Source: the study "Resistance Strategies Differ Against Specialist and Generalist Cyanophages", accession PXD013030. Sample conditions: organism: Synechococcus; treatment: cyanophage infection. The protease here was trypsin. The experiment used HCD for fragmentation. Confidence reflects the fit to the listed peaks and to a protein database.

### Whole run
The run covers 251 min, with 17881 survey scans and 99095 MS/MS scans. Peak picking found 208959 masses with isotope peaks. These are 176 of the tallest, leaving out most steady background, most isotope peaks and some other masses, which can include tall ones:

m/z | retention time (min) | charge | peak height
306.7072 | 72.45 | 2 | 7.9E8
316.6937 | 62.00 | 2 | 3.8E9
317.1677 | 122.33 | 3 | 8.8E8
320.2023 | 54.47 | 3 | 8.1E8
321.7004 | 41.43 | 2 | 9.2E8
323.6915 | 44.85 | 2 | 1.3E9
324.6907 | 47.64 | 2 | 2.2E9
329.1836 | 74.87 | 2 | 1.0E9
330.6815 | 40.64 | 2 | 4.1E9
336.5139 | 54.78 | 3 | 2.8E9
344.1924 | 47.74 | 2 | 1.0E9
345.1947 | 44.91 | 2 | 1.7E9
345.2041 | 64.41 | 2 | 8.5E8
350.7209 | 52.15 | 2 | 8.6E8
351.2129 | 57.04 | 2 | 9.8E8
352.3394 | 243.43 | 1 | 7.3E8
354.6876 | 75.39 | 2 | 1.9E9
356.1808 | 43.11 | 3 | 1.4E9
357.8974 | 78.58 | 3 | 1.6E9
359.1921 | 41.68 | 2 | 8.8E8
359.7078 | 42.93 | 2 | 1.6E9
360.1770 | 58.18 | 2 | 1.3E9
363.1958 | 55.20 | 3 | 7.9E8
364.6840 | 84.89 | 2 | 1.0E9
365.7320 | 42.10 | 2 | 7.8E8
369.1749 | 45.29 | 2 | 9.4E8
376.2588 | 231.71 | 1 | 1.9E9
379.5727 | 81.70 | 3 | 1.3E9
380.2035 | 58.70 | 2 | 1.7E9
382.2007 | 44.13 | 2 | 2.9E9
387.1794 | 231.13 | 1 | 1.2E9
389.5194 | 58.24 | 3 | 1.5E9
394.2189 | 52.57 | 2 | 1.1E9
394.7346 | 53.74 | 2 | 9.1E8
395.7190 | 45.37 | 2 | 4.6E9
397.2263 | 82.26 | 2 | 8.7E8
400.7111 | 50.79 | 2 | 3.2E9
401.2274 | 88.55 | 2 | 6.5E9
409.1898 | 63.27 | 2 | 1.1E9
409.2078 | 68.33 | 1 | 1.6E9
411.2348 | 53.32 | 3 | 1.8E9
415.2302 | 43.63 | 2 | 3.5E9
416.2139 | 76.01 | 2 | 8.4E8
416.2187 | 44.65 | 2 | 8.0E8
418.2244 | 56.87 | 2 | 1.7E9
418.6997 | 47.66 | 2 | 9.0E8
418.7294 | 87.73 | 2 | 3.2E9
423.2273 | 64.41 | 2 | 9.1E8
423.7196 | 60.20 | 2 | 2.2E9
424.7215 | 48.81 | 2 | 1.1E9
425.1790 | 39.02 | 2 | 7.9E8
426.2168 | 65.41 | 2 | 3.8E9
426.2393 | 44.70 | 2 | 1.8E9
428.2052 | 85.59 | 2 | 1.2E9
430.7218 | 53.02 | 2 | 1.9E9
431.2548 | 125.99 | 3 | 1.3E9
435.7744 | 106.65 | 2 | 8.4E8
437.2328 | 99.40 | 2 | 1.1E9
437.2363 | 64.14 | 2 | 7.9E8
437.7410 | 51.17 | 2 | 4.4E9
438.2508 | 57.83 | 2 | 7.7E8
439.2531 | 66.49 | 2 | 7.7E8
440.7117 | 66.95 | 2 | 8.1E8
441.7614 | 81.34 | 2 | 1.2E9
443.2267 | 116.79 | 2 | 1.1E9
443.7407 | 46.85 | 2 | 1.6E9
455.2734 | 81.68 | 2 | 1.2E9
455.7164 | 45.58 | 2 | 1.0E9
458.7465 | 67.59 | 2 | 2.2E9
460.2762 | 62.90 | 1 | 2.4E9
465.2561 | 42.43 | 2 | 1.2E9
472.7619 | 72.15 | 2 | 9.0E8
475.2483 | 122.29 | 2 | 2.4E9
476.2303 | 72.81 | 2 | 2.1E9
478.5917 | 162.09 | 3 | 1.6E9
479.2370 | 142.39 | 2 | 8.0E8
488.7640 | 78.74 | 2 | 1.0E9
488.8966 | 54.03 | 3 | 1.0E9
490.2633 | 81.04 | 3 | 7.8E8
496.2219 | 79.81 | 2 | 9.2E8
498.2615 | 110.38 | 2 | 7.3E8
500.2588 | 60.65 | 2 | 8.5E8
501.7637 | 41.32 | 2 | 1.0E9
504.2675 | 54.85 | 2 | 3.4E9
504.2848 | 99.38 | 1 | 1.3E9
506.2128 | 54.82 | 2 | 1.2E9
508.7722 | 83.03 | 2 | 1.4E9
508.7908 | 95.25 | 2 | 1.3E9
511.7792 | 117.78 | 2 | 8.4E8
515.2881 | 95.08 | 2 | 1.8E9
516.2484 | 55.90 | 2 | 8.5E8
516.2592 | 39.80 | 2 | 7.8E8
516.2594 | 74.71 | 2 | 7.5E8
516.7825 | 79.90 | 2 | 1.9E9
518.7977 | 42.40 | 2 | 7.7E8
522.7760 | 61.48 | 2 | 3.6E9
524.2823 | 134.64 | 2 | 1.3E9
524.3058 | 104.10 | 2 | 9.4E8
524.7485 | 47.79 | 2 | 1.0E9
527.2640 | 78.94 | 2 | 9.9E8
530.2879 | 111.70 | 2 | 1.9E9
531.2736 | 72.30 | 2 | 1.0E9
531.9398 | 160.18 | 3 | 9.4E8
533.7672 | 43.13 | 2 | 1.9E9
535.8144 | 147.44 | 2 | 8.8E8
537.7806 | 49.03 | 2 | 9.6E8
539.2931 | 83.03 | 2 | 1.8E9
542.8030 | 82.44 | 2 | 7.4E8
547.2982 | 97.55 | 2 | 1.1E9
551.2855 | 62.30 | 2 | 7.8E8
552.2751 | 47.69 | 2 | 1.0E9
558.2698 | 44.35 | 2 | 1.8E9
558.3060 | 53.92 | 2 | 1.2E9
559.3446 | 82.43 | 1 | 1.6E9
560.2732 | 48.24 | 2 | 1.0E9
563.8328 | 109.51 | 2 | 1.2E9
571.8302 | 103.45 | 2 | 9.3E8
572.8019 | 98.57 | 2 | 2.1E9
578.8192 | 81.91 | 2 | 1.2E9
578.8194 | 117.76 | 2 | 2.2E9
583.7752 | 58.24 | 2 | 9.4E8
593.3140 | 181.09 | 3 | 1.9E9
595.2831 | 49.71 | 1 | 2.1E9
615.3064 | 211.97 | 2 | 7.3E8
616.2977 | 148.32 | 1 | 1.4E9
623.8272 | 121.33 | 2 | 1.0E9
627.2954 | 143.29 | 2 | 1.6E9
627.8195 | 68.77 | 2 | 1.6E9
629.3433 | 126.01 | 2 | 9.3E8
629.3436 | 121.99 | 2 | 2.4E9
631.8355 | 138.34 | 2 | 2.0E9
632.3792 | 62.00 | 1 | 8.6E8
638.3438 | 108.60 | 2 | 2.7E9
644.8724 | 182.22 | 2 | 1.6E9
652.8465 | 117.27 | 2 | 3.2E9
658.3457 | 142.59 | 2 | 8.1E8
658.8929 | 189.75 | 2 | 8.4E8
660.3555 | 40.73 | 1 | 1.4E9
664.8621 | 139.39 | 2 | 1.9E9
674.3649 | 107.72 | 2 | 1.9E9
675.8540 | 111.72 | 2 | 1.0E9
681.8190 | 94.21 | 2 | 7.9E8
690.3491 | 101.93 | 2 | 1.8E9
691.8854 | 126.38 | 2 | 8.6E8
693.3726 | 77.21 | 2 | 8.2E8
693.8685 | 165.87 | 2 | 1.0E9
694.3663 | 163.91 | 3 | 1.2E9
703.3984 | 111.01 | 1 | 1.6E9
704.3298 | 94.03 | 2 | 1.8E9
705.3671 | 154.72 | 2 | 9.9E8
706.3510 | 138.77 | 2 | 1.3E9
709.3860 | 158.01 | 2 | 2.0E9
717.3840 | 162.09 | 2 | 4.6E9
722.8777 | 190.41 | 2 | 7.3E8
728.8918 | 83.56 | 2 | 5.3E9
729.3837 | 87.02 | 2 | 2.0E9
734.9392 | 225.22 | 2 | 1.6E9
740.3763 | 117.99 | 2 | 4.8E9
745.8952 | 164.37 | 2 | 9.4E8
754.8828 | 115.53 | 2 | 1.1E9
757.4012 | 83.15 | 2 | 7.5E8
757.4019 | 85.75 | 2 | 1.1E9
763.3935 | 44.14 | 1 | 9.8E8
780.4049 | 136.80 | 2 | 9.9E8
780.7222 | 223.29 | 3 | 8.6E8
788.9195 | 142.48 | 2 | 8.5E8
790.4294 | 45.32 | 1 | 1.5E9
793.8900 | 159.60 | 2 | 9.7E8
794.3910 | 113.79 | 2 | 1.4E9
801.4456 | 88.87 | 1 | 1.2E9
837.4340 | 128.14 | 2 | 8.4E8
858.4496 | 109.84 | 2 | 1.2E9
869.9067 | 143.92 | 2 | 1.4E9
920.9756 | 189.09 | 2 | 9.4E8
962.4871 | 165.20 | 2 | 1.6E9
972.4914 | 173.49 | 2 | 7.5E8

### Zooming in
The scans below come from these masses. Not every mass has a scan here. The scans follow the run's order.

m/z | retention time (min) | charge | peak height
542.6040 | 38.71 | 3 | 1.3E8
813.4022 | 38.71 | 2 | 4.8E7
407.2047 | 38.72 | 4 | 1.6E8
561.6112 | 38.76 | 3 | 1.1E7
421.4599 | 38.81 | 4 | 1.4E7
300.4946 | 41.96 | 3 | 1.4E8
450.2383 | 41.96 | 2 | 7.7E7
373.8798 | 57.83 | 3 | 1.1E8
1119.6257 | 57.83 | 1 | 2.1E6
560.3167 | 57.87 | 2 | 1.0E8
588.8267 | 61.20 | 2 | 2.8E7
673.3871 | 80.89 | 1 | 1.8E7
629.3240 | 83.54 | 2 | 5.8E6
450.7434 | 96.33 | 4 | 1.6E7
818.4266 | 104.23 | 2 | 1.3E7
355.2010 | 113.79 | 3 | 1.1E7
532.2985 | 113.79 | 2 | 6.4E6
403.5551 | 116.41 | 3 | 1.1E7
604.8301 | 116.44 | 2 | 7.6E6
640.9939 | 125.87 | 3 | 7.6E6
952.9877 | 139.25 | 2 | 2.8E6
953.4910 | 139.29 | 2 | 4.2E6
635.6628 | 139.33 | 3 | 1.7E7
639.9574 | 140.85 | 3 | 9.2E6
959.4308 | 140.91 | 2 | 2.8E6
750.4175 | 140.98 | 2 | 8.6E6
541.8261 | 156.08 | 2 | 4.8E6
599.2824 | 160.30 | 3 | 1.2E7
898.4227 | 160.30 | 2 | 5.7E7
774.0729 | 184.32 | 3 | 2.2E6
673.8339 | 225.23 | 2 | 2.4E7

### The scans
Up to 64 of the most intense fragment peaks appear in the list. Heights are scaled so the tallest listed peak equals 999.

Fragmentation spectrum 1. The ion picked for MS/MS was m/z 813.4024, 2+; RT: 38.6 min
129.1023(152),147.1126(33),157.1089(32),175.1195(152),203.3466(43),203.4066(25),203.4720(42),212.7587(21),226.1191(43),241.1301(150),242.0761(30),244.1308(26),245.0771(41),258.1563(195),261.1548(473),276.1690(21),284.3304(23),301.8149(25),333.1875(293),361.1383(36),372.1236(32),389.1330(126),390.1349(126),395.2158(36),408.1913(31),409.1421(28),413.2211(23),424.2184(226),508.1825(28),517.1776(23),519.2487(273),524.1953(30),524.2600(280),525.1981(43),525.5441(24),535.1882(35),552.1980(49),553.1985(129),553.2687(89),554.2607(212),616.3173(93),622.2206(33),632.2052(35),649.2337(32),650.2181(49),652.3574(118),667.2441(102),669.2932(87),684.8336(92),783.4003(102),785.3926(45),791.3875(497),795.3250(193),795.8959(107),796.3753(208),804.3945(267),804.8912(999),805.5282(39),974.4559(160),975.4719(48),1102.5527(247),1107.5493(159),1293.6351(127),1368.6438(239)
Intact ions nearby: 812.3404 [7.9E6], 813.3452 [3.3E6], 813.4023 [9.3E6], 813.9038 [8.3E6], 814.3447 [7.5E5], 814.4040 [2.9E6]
Peaks accounted for: 175.1195: y_1 +R; 333.1875: y_3 +TG; 519.2487: y_5 +GE; 974.4559: y_9; 1102.5527: y_10 +K; 1368.6438: y_12 +HE; 684.8336: y_12^2+; 258.1563: b_2 +TR; 395.2158: b_3 +H; 524.2600: b_4 +E; 652.3574: b_5 +K; 1107.5493: b_9; 1293.6351: b_11 +GE; 157.1089: y_1-18; 241.1301: b_2-17; 804.3945: precursor-18^2+; 804.8912: precursor-17^2+
Plausible peptides:
1) TRHEKPTQEGETGR (99%)

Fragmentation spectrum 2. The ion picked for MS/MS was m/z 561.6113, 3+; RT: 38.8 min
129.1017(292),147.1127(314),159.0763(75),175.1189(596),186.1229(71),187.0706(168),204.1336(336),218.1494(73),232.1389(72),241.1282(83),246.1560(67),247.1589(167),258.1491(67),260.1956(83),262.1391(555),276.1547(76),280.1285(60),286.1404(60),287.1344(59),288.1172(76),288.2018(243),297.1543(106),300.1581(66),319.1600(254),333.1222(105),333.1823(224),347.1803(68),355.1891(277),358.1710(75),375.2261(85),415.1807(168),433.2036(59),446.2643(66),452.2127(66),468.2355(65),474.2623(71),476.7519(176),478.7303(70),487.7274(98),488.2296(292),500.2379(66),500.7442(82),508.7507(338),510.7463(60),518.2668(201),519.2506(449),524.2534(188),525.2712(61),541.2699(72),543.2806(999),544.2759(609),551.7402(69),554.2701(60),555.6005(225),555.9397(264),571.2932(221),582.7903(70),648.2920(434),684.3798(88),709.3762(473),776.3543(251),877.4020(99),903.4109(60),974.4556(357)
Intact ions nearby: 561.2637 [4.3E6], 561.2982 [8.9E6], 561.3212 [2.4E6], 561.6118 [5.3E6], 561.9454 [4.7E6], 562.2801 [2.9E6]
Relative to scan 1, the neutral mass is about 57.02 Da heavier. Recurring here: scan 1's b_4, y_1, y_3, y_5 and y_9. Shifted by that mass: that scan's b_5 to 709.3762.
Peaks accounted for: 175.1189: y_1 +R; 232.1389: y_2 +G; 333.1823: y_3 +T; 519.2506: y_5 +GE; 648.2920: y_6 +E; 776.3543: y_7 +Q; 877.4020: y_8 +T; 974.4556: y_9 +P; 487.7274: y_9^2+; 524.2534: b_4; 709.3762: b_5 +K(+57.02); 355.1891: b_5^2+; 518.2668: b_8^2+ +PTQ; 582.7903: b_9^2+ +E; 478.7303: y_9-18^2+; 571.2932: y_10-18^2+; 241.1282: b_2-17; 555.6005: precursor-18^3+; 555.9397: precursor-17^3+; 288.1172: GET internal
Plausible peptides:
1) TRHEK(+57.02)PTQEGETGR (65%)
2) anything else (35%)

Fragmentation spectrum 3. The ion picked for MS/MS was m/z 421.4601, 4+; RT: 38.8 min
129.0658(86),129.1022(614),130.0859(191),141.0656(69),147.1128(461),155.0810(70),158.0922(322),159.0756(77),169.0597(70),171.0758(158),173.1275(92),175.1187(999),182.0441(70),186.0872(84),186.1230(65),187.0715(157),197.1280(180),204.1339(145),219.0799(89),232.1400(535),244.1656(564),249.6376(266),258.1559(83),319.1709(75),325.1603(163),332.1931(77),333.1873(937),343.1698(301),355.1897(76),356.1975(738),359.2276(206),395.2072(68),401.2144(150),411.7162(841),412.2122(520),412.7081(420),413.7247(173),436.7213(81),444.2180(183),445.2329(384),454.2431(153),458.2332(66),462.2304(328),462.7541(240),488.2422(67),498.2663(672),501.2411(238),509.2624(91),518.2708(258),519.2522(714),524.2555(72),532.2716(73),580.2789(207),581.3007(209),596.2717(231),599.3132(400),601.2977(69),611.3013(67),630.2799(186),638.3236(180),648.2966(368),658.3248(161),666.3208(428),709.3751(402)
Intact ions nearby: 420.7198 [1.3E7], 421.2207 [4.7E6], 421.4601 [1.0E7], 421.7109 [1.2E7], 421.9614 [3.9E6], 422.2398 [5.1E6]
Compared with scan 1, the neutral mass is about 57.02 Da heavier. Shared peaks include that scan's b_2, b_4, y_1, y_3 and y_5. Shifted by that mass: that scan's b_5 to 709.3751.
Peaks accounted for: 175.1187: y_1 +R; 232.1400: y_2 +G; 333.1873: y_3 +T; 462.2304: y_4 +E; 519.2522: y_5 +G; 648.2966: y_6 +E; 258.1559: b_2 +TR; 524.2555: b_4 +HE; 709.3751: b_5 +K(+57.02); 355.1897: b_5^2+; 454.2431: b_7^2+ +PT; 518.2708: b_8^2+ +Q; 611.3013: b_10^2+ +EG; 158.0922: y_1-17; 444.2180: y_4-18; 501.2411: y_5-18; 630.2799: y_6-18; 445.2329: b_7-18^2+; 509.2624: b_8-18^2+
Plausible peptides:
1) TRHEK(+57.02)PTQEGETGR (75%)
2) TRH(+57.02)EKPTQEGETGR (5%)
3) anything else (20%)
Same sequence; the site is what is uncertain.

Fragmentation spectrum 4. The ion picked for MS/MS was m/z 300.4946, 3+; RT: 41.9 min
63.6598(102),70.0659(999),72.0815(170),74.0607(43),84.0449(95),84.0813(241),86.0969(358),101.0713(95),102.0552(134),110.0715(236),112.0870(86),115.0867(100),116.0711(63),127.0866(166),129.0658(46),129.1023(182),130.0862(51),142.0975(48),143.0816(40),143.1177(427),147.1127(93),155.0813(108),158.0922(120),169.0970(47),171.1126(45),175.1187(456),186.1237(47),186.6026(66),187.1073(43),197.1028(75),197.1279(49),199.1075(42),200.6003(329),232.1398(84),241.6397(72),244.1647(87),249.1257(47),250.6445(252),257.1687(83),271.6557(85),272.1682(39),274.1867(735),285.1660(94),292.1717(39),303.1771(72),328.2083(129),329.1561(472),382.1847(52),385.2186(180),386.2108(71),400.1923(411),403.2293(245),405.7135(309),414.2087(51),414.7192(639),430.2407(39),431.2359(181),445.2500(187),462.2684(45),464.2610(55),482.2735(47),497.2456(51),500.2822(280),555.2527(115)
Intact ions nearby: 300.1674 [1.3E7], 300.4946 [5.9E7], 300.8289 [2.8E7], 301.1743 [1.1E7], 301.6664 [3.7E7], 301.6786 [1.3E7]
Peaks accounted for: 175.1187: y_1 +R; 274.1867: y_2 +V; 403.2293: y_3 +E; 500.2822: y_4 +P; 250.6445: y_4^2+; 386.2108: y_6^2+ +RD; 414.7192: y_7^2+ +G; 129.0658: b_2 +AG; 285.1660: b_3 +R; 400.1923: b_4 +D; 200.6003: b_4^2+; 497.2456: b_5 +P; 249.1257: b_5^2+; 158.0922: y_1-17; 385.2186: y_3-18; 482.2735: y_4-18; 241.6397: y_4-18^2+; 405.7135: y_7-18^2+; 382.1847: b_4-18; 101.0713: a_2; 257.1687: a_3; 329.1561: GRD internal; 70.0659: imm P; 72.0815: imm V; 84.0449: imm E-18; 102.0552: imm E; 112.0870: imm R-17
Plausible peptides:
1) AGRDPEVR (99%)

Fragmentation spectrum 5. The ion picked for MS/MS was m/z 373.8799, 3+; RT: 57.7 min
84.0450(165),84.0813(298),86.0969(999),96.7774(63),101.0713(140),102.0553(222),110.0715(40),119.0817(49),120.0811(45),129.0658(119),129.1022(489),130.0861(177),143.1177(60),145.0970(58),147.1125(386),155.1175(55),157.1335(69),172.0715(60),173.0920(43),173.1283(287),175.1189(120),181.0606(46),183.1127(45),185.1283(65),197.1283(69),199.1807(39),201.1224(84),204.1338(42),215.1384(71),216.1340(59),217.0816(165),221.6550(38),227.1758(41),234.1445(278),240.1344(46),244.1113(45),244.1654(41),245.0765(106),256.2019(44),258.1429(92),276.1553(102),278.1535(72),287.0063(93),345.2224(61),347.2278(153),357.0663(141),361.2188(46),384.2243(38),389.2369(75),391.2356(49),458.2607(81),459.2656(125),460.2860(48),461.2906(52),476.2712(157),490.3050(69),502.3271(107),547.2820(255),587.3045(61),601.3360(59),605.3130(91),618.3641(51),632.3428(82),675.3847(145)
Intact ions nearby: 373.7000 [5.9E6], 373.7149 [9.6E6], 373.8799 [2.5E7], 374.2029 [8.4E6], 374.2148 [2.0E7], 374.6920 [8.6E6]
Peaks accounted for: 147.1125: y_1 +K; 234.1445: y_2 +S; 347.2278: y_3 +L; 476.2712: y_4 +E; 605.3130: y_5 +E; 129.1022: y_1-18; 130.0861: y_1-17; 216.1340: y_2-18; 458.2607: y_4-18; 587.3045: y_5-18; 84.0450: imm E-18; 84.0813: imm K-17; 86.0969: imm L/I; 102.0553: imm E
Plausible peptides:
1) LKTATEELSK (98%)
Probably co-isolated: AGQVLMK/2 at m/z 373.72, with 129.0658: b_2; 278.1535: y_2; 391.2356: y_3; 490.3050: y_4; 618.3641: y_5; 675.3847: y_6

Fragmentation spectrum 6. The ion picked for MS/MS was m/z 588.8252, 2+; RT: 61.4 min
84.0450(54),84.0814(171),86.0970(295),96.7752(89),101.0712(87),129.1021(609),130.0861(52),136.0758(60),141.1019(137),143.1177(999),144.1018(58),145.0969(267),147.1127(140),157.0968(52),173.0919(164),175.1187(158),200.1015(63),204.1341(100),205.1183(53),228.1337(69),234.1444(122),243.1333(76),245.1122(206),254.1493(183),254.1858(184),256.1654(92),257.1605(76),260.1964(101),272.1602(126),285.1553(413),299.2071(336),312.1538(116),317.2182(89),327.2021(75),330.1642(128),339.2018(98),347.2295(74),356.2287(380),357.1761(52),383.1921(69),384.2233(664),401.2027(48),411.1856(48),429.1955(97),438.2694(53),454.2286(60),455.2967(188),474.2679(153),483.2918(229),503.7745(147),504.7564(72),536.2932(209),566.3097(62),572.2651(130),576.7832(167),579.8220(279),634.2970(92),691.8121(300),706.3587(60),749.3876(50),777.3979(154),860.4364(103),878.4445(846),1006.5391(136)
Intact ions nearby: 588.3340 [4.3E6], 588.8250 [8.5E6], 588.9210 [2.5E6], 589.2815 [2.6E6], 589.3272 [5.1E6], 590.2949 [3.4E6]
Relative to scan 5, the neutral mass is about 57.02 Da heavier. Shared peaks include that scan's y_1, y_2 and y_3.
Peaks accounted for: 147.1127: y_1 +K; 234.1444: y_2 +S; 347.2295: y_3 +L; 706.3587: y_6 +TEE; 777.3979: y_7 +A; 878.4445: y_8 +T; 1006.5391: y_9 +K; 503.7745: y_9^2+; 299.2071: b_2 +(+57.02)-LK; 129.1021: y_1-18; 130.0861: y_1-17; 860.4364: y_8-18; 143.1177: a_1; 579.8220: precursor-18^2+; 312.1538: ELS-18 internal; 330.1642: ELS internal; 84.0450: imm E-18; 84.0814: imm K-17; 86.0970: imm L/I
Plausible peptides:
1) (+57.02)-LKTATEELSK (80%)
2) anything else (20%)

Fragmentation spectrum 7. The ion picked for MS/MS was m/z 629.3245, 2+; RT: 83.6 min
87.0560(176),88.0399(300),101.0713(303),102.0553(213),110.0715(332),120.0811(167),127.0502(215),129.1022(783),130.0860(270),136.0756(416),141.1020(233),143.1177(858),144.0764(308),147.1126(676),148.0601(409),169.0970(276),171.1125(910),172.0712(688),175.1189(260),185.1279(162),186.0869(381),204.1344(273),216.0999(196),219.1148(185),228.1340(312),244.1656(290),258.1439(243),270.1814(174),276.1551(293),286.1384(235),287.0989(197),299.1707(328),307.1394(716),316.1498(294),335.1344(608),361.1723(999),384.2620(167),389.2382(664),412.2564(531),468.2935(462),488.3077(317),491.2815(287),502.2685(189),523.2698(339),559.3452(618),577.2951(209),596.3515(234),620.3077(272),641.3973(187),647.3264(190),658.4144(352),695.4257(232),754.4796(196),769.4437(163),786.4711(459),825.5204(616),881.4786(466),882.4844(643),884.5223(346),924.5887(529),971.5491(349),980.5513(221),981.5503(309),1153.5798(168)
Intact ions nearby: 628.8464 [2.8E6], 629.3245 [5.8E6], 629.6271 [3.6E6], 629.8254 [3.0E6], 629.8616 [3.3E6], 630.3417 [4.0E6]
Peaks accounted for: 147.1126: y_1 +K; 276.1551: y_2 +E; 389.2382: y_3 +L; 488.3077: y_4 +V; 559.3452: y_5 +A; 658.4144: y_6 +V; 786.4711: y_7 +Q; 971.5491: y_9 +GQ; 172.0712: b_2 +NG; 287.0989: b_3 +D; 129.1022: y_1-18; 130.0860: y_1-17; 258.1439: y_2-18; 769.4437: y_7-17; 87.0560: a_1; 144.0764: a_2; 270.1814: VAV internal; 299.1707: QVA internal; 88.0399: imm D; 101.0713: imm Q; 102.0553: imm E
Plausible peptides:
1) NGDGQQVAVLEK (99%)

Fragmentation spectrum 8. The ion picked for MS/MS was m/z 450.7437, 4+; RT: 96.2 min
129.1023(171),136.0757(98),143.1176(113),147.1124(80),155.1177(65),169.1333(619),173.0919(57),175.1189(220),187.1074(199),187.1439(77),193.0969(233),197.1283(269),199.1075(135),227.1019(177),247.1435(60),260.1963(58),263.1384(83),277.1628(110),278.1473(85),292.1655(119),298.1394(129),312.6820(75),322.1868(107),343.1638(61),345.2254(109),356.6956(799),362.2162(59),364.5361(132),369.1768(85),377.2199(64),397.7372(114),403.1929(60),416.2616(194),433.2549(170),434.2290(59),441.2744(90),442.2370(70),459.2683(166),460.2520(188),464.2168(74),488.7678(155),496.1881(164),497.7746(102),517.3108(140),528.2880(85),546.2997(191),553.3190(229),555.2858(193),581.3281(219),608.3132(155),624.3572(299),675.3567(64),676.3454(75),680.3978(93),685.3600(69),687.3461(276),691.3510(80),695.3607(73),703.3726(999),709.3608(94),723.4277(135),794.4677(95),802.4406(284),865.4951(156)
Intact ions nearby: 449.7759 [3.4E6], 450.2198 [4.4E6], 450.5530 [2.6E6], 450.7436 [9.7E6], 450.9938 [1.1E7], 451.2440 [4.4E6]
Peaks accounted for: 175.1189: y_1 +R; 416.2616: y_3 +LQ; 553.3190: y_4 +H; 277.1628: y_4^2+; 624.3572: y_5 +A; 312.6820: y_5^2+; 723.4277: y_6 +V; 362.2162: y_6^2+; 794.4677: y_7 +A; 397.7372: y_7^2+; 865.4951: y_8 +A; 433.2549: y_8^2+; 497.7746: y_9^2+ +E; 546.2997: y_10^2+ +P; 364.5361: y_10^3+; 322.1868: b_3 +LAH; 608.3132: b_6 +TAN; 709.3608: b_7 +T; 488.7678: y_9-18^2+; 691.3510: b_7-18; 298.1394: PEA internal; 369.1768: PEAA internal
Plausible peptides:
1) LAHTANTPEAAVAHLQR (99%)

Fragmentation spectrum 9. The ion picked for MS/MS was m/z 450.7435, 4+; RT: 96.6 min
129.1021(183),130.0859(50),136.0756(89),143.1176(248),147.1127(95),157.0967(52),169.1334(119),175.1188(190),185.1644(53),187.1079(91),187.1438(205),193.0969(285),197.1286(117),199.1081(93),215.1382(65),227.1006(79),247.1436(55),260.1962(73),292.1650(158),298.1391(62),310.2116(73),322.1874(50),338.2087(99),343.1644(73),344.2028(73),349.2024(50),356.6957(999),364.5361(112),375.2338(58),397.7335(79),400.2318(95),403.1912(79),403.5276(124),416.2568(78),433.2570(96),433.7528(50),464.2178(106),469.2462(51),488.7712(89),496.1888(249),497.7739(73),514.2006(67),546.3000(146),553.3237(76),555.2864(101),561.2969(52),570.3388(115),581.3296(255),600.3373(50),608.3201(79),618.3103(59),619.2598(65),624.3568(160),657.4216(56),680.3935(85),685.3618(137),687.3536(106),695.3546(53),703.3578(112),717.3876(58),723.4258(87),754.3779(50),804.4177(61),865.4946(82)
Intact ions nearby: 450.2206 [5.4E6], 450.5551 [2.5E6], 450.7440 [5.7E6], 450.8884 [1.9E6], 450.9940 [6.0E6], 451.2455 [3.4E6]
Same precursor as scan 8 and at about the same time. The peaks in common include scan 8's y_5, y_6, y_7^2+, y_8, y_8^2+, y_9^2+, y_10^2+ and y_10^3+.
Peaks accounted for: 175.1188: y_1 +R; 416.2568: y_3 +LQ; 553.3237: y_4 +H; 624.3568: y_5 +A; 723.4258: y_6 +V; 397.7335: y_7^2+ +A; 865.4946: y_8 +A; 433.2570: y_8^2+; 497.7739: y_9^2+ +E; 546.3000: y_10^2+ +P; 364.5361: y_10^3+; 322.1874: b_3 +LAH; 608.3201: b_6 +TAN; 488.7712: y_9-18^2+; 804.4177: b_16-18^2+; 298.1391: PEA internal
Plausible peptides:
1) LAHTANTPEAAVAHLQR (99%)

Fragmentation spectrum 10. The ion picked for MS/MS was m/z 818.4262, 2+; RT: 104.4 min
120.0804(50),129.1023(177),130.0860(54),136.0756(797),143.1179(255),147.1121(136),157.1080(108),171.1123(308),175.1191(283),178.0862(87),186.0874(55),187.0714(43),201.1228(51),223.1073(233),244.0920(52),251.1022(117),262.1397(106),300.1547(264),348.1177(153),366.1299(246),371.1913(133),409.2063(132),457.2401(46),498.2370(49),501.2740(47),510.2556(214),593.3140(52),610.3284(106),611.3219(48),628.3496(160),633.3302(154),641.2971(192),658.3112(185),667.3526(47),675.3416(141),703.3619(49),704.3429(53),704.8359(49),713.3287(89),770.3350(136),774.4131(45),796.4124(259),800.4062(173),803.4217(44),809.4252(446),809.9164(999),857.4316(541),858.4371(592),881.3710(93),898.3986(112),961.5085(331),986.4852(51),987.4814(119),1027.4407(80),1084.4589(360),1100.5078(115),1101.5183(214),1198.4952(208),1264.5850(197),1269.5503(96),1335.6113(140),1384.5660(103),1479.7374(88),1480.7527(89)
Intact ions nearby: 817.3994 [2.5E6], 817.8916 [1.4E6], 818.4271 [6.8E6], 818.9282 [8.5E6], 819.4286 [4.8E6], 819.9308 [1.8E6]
Peaks accounted for: 175.1191: y_1 +R; 675.3416: y_7; 774.4131: y_8 +V; 1479.7374: y_15; 961.5085: b_9; 157.1080: y_1-18; 658.3112: y_7-17; 809.4252: precursor-18^2+; 809.9164: precursor-17^2+; 136.0756: imm Y; 1480.7527: y_15 13C
Plausible peptides:
1) RETYAALGVPTGSASR (70%)
2) anything else (30%)

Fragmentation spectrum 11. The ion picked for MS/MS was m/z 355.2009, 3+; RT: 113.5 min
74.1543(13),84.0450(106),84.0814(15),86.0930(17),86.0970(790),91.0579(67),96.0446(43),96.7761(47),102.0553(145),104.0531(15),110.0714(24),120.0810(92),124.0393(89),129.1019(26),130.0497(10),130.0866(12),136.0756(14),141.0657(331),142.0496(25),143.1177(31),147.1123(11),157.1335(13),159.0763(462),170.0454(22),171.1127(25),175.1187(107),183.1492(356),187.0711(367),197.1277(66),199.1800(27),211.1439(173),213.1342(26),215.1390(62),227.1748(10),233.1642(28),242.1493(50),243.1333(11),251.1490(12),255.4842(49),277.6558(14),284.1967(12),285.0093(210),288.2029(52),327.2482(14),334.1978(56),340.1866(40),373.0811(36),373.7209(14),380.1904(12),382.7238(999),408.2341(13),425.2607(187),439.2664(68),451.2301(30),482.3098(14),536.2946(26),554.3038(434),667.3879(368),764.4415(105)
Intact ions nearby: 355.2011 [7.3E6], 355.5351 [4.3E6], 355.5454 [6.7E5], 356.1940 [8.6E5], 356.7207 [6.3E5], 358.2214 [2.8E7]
Peaks accounted for: 175.1187: y_1 +R; 288.2029: y_2 +L; 425.2607: y_3 +H; 213.1342: y_3^2+; 554.3038: y_4 +E; 277.6558: y_4^2+; 667.3879: y_5 +L; 334.1978: y_5^2+; 764.4415: y_6 +P; 382.7238: y_6^2+; 255.4842: y_6^3+; 439.2664: y_7^2+ +L; 187.0711: b_2 +GE; 408.2341: y_3-17; 536.2946: y_4-18; 373.7209: y_6-18^2+; 159.0763: a_2; 183.1492: LP-28 internal; 211.1439: LP internal; 215.1390: EL-28 internal; 243.1333: EL internal; 251.1490: HL internal; 340.1866: ELP internal; 380.1904: LEH internal; 84.0450: imm E-18; 86.0970: imm L/I; 102.0553: imm E; 110.0714: imm H
Plausible peptides:
1) GELPLEHLR (99%)

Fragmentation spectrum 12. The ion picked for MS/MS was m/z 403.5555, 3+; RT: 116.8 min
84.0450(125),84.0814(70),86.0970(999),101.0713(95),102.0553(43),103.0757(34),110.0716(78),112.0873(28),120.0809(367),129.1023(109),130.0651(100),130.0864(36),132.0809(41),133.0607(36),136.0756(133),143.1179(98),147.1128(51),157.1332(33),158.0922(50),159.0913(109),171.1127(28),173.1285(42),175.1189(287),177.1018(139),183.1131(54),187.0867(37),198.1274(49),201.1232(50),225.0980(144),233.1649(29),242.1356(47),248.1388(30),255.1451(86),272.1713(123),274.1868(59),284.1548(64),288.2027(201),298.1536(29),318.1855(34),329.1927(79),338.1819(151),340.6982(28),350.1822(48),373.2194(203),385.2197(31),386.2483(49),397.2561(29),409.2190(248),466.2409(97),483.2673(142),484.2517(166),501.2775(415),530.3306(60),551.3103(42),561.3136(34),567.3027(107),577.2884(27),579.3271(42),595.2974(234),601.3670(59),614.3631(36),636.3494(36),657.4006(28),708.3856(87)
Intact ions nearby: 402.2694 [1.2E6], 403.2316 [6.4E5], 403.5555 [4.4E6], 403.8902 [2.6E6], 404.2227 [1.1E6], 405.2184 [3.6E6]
Peaks accounted for: 175.1189: y_1 +R; 272.1713: y_2 +P; 373.2194: y_3 +T; 501.2775: y_4 +Q; 614.3631: y_5 +I; 561.3136: y_9^2+; 225.0980: b_2 +SH; 338.1819: b_3 +L; 409.2190: b_4 +A; 595.2974: b_5 +W; 298.1536: b_5^2+; 708.3856: b_6 +I; 158.0922: y_1-17; 255.1451: y_2-17; 483.2673: y_4-18; 484.2517: y_4-17; 242.1356: y_4-18^2+; 577.2884: b_5-18; 567.3027: a_5; 84.0450: imm Q-17; 86.0970: imm L/I; 101.0713: imm Q; 110.0716: imm H; 112.0873: imm R-17; 159.0913: imm W
Plausible peptides:
1) SHLAWIQTPR (99%)

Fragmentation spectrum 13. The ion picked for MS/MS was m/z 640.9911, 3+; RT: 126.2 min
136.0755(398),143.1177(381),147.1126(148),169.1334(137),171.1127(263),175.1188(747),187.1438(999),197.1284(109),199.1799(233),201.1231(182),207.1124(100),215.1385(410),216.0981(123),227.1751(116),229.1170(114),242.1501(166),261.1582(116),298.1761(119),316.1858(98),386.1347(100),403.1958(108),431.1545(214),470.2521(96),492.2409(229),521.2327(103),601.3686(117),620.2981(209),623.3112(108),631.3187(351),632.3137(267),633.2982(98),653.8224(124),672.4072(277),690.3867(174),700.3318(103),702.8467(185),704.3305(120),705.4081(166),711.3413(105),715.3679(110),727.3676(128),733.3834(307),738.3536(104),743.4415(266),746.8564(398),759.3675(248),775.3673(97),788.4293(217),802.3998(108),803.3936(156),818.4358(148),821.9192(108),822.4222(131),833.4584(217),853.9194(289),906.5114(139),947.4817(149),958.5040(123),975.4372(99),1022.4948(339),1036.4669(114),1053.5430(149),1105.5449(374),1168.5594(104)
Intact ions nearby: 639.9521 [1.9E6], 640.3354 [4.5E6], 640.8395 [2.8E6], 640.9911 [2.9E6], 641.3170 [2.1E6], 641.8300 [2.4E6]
Peaks accounted for: 175.1188: y_1 +R; 818.4358: y_7; 1022.4948: y_9 +GM(+15.99); 653.8224: y_12^2+ +NGI; 711.3413: y_13^2+ +D; 746.8564: y_14^2+ +A; 803.3936: y_15^2+ +I; 853.9194: y_16^2+ +T; 215.1385: b_2 +TL; 316.1858: b_3 +T; 821.9192: y_16-64^2+; 197.1284: b_2-18; 298.1761: b_3-18; 187.1438: a_2; 822.4222: y_16-64^2+ 13C
Plausible peptides:
1) TLTIADNGIGM(+15.99)TADEVKR (90%)

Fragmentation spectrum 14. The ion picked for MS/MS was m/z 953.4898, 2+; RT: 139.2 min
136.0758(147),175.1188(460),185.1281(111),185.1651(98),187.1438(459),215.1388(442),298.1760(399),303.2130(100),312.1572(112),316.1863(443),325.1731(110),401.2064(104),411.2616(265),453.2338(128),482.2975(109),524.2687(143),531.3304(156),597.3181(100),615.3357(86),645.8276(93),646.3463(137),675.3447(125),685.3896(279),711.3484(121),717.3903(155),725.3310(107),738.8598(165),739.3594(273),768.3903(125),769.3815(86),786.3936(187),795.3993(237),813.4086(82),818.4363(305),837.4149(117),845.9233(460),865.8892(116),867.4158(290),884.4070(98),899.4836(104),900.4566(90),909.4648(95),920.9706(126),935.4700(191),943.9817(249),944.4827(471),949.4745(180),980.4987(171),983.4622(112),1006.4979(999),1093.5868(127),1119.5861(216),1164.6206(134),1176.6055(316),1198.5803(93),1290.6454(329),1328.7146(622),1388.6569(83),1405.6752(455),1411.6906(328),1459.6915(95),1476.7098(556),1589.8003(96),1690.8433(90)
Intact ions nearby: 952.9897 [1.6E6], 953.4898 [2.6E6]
Peaks accounted for: 175.1188: y_1 +R; 303.2130: y_2 +K; 531.3304: y_4 +EV; 646.3463: y_5 +D; 717.3903: y_6 +A; 818.4363: y_7 +T; 949.4745: y_8 +M; 1006.4979: y_9 +G; 1119.5861: y_10 +I; 1176.6055: y_11 +G; 1290.6454: y_12 +N; 645.8276: y_12^2+; 1405.6752: y_13 +D; 1476.7098: y_14 +A; 738.8598: y_14^2+; 1589.8003: y_15 +I; 795.3993: y_15^2+; 1690.8433: y_16 +T; 845.9233: y_16^2+; 215.1388: b_2 +TL; 316.1863: b_3 +T; 615.3357: b_6 +IAD; 786.3936: b_8 +NG; 899.4836: b_9 +I; 1388.6569: y_13-17; 1459.6915: y_14-17; 837.4149: y_16-17^2+; 298.1760: b_3-18; 411.2616: b_4-18; 482.2975: b_5-18; 597.3181: b_6-18; 768.3903: b_8-18; 187.1438: a_2; 943.9817: precursor-18^2+; 944.4827: precursor-17^2+; 185.1281: IA internal; 739.3594: y_14^2+ 13C
Plausible peptides:
1) TLTIADNGIGMTADEVKR via the M+1 peak (99%)

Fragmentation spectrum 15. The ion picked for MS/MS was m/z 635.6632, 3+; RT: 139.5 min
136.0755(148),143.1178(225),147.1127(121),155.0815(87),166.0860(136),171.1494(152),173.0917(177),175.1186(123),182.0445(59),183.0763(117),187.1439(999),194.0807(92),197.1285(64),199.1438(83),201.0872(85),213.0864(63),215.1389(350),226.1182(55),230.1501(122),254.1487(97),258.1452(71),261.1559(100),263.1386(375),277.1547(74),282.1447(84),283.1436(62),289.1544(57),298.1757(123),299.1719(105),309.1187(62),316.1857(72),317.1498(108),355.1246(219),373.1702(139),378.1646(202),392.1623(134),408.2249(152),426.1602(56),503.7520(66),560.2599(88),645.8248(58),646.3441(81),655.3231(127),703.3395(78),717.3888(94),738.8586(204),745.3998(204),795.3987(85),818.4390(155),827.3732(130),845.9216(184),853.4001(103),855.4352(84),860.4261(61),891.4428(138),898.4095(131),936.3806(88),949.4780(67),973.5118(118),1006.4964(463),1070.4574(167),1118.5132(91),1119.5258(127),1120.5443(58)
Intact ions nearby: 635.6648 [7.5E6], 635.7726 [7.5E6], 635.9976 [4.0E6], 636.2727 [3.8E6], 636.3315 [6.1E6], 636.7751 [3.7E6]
Against scan 13, this peptide measures about 15.98 Da lighter. Recurring here: that scan's b_2, b_3, y_1 and y_7. Moved by the same mass, divided by the ion's charge: scan 13's y_9 to 1006.4964, y_12^2+ to 645.8248, y_13^2+ to 703.3395, y_14^2+ to 738.8586, y_15^2+ to 795.3987.
Peaks accounted for: 175.1186: y_1 +R; 646.3441: y_5; 717.3888: y_6 +A; 818.4390: y_7 +T; 949.4780: y_8 +M; 1006.4964: y_9 +G; 503.7520: y_9^2+; 645.8248: y_12^2+ +NGI; 703.3395: y_13^2+ +D; 738.8586: y_14^2+ +A; 795.3987: y_15^2+ +I; 845.9216: y_16^2+ +T; 215.1389: b_2 +TL; 316.1857: b_3 +T; 197.1285: b_2-18; 298.1757: b_3-18; 187.1439: a_2
Plausible peptides:
1) TLTIADNGIGMTADEVKR (99%)

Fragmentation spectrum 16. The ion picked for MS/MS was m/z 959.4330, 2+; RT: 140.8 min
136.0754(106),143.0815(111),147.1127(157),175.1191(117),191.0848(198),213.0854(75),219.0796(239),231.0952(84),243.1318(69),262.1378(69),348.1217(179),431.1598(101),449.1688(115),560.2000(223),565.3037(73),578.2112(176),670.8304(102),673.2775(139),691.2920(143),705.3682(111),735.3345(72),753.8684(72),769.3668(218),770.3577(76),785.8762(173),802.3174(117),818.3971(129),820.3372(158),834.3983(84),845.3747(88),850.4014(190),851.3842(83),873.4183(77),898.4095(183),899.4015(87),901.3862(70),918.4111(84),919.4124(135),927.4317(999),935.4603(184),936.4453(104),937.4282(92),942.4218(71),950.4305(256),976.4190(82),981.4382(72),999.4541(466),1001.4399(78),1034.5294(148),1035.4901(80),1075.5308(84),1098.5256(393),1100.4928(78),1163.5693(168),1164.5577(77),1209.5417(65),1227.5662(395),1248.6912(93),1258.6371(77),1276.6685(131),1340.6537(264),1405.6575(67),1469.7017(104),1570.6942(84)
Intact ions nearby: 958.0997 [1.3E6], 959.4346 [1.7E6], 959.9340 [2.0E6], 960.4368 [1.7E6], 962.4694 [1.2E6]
Peaks accounted for: 147.1127: y_1 +K; 262.1378: y_2 +D; 565.3037: y_4 +RF; 769.3668: y_6 +GM(+15.99); 898.4095: y_7 +E; 999.4541: y_8 +T; 1098.5256: y_9 +V; 1227.5662: y_10 +E; 1340.6537: y_11 +L; 670.8304: y_11^2+; 1469.7017: y_12 +E; 785.8762: y_13^2+ +T; 850.4014: y_14^2+ +E; 219.0796: b_2 +SM; 348.1217: b_3 +E; 449.1688: b_4 +T; 578.2112: b_5 +E; 691.2920: b_6 +L; 820.3372: b_7 +E; 919.4124: b_8 +V; 705.3682: y_6-64; 935.4603: y_8-64; 981.4382: y_8-18; 1034.5294: y_9-64; 1163.5693: y_10-64; 1209.5417: y_10-18; 818.3971: y_14-64^2+; 431.1598: b_4-18; 560.2000: b_5-18; 673.2775: b_6-18; 802.3174: b_7-18; 901.3862: b_8-18; 191.0848: a_2; 927.4317: precursor-64^2+; 950.4305: precursor-18^2+; 213.0854: ET-18 internal; 231.0952: ET internal; 243.1318: EL internal
Plausible peptides:
1) SMETELEVTEGM(+15.99)RFDK (99%)

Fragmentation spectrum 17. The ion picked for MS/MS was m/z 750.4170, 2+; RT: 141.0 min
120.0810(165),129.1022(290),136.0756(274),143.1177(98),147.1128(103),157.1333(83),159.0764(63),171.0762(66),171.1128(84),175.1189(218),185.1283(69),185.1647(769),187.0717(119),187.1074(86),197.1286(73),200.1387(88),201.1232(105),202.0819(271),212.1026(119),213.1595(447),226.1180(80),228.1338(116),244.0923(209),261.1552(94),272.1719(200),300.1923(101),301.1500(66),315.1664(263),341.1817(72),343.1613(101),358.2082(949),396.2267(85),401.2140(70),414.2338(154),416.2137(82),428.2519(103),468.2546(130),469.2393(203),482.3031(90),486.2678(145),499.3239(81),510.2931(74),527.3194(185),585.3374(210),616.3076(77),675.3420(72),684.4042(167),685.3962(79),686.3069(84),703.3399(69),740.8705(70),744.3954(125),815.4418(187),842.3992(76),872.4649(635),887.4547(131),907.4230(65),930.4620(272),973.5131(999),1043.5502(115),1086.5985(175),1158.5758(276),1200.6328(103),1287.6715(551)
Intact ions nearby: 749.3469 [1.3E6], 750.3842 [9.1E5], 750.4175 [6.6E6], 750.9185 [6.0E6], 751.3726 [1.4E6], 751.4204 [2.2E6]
Peaks accounted for: 147.1128: y_1 +K; 261.1552: y_2 +N; 358.2082: y_3 +P; 486.2678: y_4 +Q; 585.3374: y_5 +V; 684.4042: y_6 +V; 815.4418: y_7 +M; 872.4649: y_8 +G; 973.5131: y_9 +T; 1086.5985: y_10 +L; 1200.6328: y_11 +N; 1287.6715: y_12 +S; 213.1595: b_2 +LV; 300.1923: b_3 +S; 414.2338: b_4 +N; 527.3194: b_5 +L; 129.1022: y_1-18; 341.1817: y_3-17; 468.2546: y_4-18; 469.2393: y_4-17; 396.2267: b_4-18; 510.2931: b_5-17; 185.1647: a_2; 499.3239: a_5; 159.0764: TG internal; 187.1074: VS internal; 200.1387: NL-28 internal; 202.0819: SN internal; 212.1026: PN internal; 226.1180: QP internal; 228.1338: NL internal; 301.1500: VSN internal; 315.1664: SNL internal; 416.2137: SNLT internal
Plausible peptides:
1) LVSNLTGMVVQPNK (99%)

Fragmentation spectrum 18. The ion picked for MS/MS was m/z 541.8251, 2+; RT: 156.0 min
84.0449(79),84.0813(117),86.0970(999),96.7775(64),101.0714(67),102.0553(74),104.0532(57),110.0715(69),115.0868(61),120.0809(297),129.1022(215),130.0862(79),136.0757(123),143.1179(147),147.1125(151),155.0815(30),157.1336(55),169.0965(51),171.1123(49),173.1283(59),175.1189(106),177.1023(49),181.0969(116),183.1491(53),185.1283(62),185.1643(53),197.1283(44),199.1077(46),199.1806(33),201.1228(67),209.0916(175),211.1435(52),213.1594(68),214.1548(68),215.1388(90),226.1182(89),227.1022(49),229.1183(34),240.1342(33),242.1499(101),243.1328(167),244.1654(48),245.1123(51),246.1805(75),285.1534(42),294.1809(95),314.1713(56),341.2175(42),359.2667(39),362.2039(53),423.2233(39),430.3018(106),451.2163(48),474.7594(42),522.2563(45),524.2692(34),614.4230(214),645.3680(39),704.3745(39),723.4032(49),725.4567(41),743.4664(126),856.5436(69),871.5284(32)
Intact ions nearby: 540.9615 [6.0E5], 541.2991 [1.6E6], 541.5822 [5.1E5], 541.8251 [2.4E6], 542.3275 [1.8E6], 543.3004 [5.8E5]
Peaks accounted for: 147.1125: y_1 +K; 246.1805: y_2 +V; 359.2667: y_3 +L; 430.3018: y_4 +A; 614.4230: y_6 +AI; 743.4664: y_7 +E; 856.5436: y_8 +L; 227.1022: b_2 +EP; 129.1022: y_1-18; 130.0862: y_1-17; 725.4567: y_7-18; 209.0916: b_2-18; 451.2163: b_4-18; 522.2563: b_5-18; 102.0553: a_1; 199.1077: a_2; 157.1336: AI-28 internal; 183.1491: PL-28 internal; 185.1283: AI internal; 185.1643: LV-28 internal; 211.1435: PL internal; 213.1594: LV internal; 215.1388: LE-28 internal; 243.1328: LE internal; 314.1713: LEA internal; 84.0449: imm E-18; 84.0813: imm K-17; 86.0970: imm L/I
Plausible peptides:
1) EPLEAIALVK (99%)

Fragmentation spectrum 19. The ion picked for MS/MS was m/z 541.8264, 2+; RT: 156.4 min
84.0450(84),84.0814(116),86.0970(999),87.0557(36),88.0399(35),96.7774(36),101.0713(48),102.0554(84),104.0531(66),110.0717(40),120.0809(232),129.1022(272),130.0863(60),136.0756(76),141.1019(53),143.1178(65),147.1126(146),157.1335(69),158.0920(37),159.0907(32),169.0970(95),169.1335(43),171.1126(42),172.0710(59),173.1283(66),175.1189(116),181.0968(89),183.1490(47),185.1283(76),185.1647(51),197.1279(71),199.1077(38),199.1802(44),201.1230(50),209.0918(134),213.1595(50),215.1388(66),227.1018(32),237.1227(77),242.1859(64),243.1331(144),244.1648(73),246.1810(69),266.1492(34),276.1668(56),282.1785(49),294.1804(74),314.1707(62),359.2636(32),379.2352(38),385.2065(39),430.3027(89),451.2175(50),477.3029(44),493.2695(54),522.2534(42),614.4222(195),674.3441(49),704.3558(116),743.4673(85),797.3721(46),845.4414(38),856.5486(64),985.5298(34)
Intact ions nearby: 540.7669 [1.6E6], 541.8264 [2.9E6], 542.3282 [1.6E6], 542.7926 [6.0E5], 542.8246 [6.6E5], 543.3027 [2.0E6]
Same precursor as scan 18 and at about the same time. Shared peaks include that scan's b_2, y_1, y_2, y_3, y_4, y_6, y_7 and y_8.
Peaks accounted for: 147.1126: y_1 +K; 246.1810: y_2 +V; 359.2636: y_3 +L; 430.3027: y_4 +A; 614.4222: y_6 +AI; 743.4673: y_7 +E; 856.5486: y_8 +L; 477.3029: y_9^2+ +P; 227.1018: b_2 +EP; 129.1022: y_1-18; 130.0863: y_1-17; 209.0918: b_2-18; 451.2175: b_4-18; 522.2534: b_5-18; 102.0554: a_1; 199.1077: a_2; 314.1707: LEA internal; 385.2065: EAIA internal; 84.0450: imm E-18; 84.0814: imm K-17; 86.0970: imm L/I
Plausible peptides:
1) EPLEAIALVK (99%)

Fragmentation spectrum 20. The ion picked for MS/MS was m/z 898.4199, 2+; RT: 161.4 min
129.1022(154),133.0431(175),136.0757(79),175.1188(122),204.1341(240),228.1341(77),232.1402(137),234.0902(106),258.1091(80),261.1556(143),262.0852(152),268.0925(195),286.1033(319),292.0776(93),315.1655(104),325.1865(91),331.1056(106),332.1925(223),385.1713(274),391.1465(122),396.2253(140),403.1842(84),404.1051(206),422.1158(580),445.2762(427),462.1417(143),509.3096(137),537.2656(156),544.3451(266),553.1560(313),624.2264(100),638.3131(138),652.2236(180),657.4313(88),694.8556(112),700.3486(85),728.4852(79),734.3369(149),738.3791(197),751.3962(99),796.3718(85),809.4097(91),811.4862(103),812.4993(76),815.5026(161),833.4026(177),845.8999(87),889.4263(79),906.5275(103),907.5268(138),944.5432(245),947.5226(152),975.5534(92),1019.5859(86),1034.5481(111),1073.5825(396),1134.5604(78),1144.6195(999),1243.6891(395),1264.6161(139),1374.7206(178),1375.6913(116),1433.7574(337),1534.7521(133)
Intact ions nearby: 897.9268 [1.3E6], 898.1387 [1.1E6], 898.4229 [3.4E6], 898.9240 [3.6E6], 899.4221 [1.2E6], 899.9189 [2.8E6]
Peaks accounted for: 204.1341: y_2 +GK; 332.1925: y_3 +Q; 445.2762: y_4 +L; 544.3451: y_5 +V; 657.4313: y_6 +I; 815.5026: y_8 +SA; 944.5432: y_9 +E; 1073.5825: y_10 +E; 1144.6195: y_11 +A; 1243.6891: y_12 +V; 1374.7206: y_13 +M; 1534.7521: y_14 +C(+57.02); 262.0852: b_2 +C(+57.02)T; 422.1158: b_3 +C(+57.02); 553.1560: b_4 +M; 652.2236: b_5 +V; 129.1022: y_1-18; 315.1655: y_3-17; 404.1051: b_3-18; 133.0431: a_1; 234.0902: a_2; 624.2264: a_5; 292.0776: C(+57.02)M internal; 391.1465: C(+57.02)MV internal
Plausible peptides:
1) C(+57.02)TC(+57.02)MVAEESAIVLQGK (99%)

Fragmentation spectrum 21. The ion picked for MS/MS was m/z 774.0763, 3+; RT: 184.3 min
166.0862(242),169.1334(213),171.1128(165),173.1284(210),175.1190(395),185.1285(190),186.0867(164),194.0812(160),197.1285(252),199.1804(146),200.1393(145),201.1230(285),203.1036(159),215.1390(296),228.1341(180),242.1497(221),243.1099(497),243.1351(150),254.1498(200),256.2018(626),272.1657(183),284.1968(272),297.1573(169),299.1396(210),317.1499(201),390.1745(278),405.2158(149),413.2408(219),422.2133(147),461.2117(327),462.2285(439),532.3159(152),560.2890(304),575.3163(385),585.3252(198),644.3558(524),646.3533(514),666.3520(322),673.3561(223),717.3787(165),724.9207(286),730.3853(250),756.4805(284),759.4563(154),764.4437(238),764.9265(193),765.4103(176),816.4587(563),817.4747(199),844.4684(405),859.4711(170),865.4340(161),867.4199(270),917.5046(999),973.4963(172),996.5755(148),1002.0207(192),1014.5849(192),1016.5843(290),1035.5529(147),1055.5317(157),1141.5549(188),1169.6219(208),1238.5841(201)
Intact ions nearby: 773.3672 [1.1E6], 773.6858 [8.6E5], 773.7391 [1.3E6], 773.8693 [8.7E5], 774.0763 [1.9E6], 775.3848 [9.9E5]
Peaks accounted for: 405.2158: y_4; 462.2285: y_5 +G; 575.3163: y_6 +L; 646.3533: y_7 +A; 816.4587: y_9 +GI; 917.5046: y_10 +T; 1016.5843: y_11 +V; 243.1099: b_2 +NQ; 390.1745: b_3 +F; 461.2117: b_4 +A; 560.2890: b_5 +V; 673.3561: b_6 +L; 166.0862: y_3-17^2+; 228.1341: LGG internal; 242.1497: GIA internal; 284.1968: AVL internal
Plausible peptides:
1) NQFAVLTNGTANAVTGIALGGSNK via the M+2 peak (90%)
2) NQFAVLTN(+0.98)GTANAVTGIALGGSNK via the M+1 peak (5%)
The extra dalton could be deamidation or an isotope peak.

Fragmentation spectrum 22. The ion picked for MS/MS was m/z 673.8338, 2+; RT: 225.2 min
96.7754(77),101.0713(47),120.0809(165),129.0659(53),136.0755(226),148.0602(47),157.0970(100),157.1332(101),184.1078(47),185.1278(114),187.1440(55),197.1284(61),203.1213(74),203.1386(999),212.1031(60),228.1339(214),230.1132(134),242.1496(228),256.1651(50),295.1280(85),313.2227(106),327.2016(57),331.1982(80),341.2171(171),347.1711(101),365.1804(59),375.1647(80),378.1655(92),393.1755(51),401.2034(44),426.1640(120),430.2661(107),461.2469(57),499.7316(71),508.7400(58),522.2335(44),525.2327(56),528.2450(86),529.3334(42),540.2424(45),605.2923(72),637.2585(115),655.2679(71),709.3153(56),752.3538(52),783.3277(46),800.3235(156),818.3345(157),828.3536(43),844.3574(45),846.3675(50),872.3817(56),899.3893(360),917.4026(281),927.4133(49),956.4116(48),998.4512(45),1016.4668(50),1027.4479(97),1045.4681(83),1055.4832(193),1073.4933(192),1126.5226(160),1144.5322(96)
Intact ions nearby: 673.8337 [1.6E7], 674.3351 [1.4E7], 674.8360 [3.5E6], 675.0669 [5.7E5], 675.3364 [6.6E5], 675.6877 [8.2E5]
Peaks accounted for: 203.1386: y_2 +LA; 331.1982: y_4 +GA; 430.2661: y_5 +V; 529.3334: y_6 +V; 129.0659: b_2 +AG; 230.1132: b_3 +T; 393.1755: b_4 +Y; 540.2424: b_5 +F; 655.2679: b_6 +D; 818.3345: b_7 +Y; 917.4026: b_8 +V; 1016.4668: b_9 +V; 1073.4933: b_10 +G; 1144.5322: b_11 +A; 185.1278: y_2-18; 256.1651: y_3-18; 212.1031: b_3-18; 375.1647: b_4-18; 522.2335: b_5-18; 637.2585: b_6-18; 800.3235: b_7-18; 899.3893: b_8-18; 998.4512: b_9-18; 1055.4832: b_10-18; 1126.5226: b_11-18; 101.0713: a_2; 365.1804: a_4; 157.0970: VG internal; 228.1339: VGA internal; 242.1496: GAL internal; 327.2016: VVGA internal; 341.2171: VGAL internal; 378.1655: DYV internal; 426.1640: YFD internal; 525.2327: FDYV internal; 120.0809: imm F; 136.0755: imm Y
Plausible peptides:
1) AGTYFDYVVGALA (99%)

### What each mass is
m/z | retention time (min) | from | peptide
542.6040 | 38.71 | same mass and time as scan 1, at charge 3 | TRHEKPTQEGETGR
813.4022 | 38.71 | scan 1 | TRHEKPTQEGETGR
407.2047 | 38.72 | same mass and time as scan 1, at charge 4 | TRHEKPTQEGETGR
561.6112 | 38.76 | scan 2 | TRHEK(+57.02)PTQEGETGR (uncertain)
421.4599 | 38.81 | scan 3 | TRHEK(+57.02)PTQEGETGR (site uncertain)
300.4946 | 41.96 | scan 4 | AGRDPEVR
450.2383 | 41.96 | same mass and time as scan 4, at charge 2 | AGRDPEVR
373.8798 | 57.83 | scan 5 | LKTATEELSK
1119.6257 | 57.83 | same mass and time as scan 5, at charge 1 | LKTATEELSK
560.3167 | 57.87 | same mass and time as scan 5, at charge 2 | LKTATEELSK
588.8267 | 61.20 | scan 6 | (+57.02)-LKTATEELSK (uncertain)
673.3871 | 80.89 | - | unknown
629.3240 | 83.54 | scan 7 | NGDGQQVAVLEK
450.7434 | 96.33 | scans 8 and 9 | LAHTANTPEAAVAHLQR
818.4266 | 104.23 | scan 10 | RETYAALGVPTGSASR (uncertain)
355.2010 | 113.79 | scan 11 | GELPLEHLR
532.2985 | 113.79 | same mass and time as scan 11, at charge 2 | GELPLEHLR
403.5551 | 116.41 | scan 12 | SHLAWIQTPR
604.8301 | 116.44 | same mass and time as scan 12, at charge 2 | SHLAWIQTPR
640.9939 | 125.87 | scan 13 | TLTIADNGIGM(+15.99)TADEVKR
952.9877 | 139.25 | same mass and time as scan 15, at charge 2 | TLTIADNGIGMTADEVKR
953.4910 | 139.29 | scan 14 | TLTIADNGIGMTADEVKR via the M+1 peak
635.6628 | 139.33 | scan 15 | TLTIADNGIGMTADEVKR
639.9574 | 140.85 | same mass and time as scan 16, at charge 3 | SMETELEVTEGM(+15.99)RFDK
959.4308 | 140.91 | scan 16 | SMETELEVTEGM(+15.99)RFDK
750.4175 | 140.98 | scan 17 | LVSNLTGMVVQPNK
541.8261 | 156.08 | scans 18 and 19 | EPLEAIALVK
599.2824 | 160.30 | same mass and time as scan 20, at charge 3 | C(+57.02)TC(+57.02)MVAEESAIVLQGK
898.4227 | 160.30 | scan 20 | C(+57.02)TC(+57.02)MVAEESAIVLQGK
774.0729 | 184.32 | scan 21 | NQFAVLTNGTANAVTGIALGGSNK via the M+2 peak
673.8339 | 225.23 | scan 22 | AGTYFDYVVGALA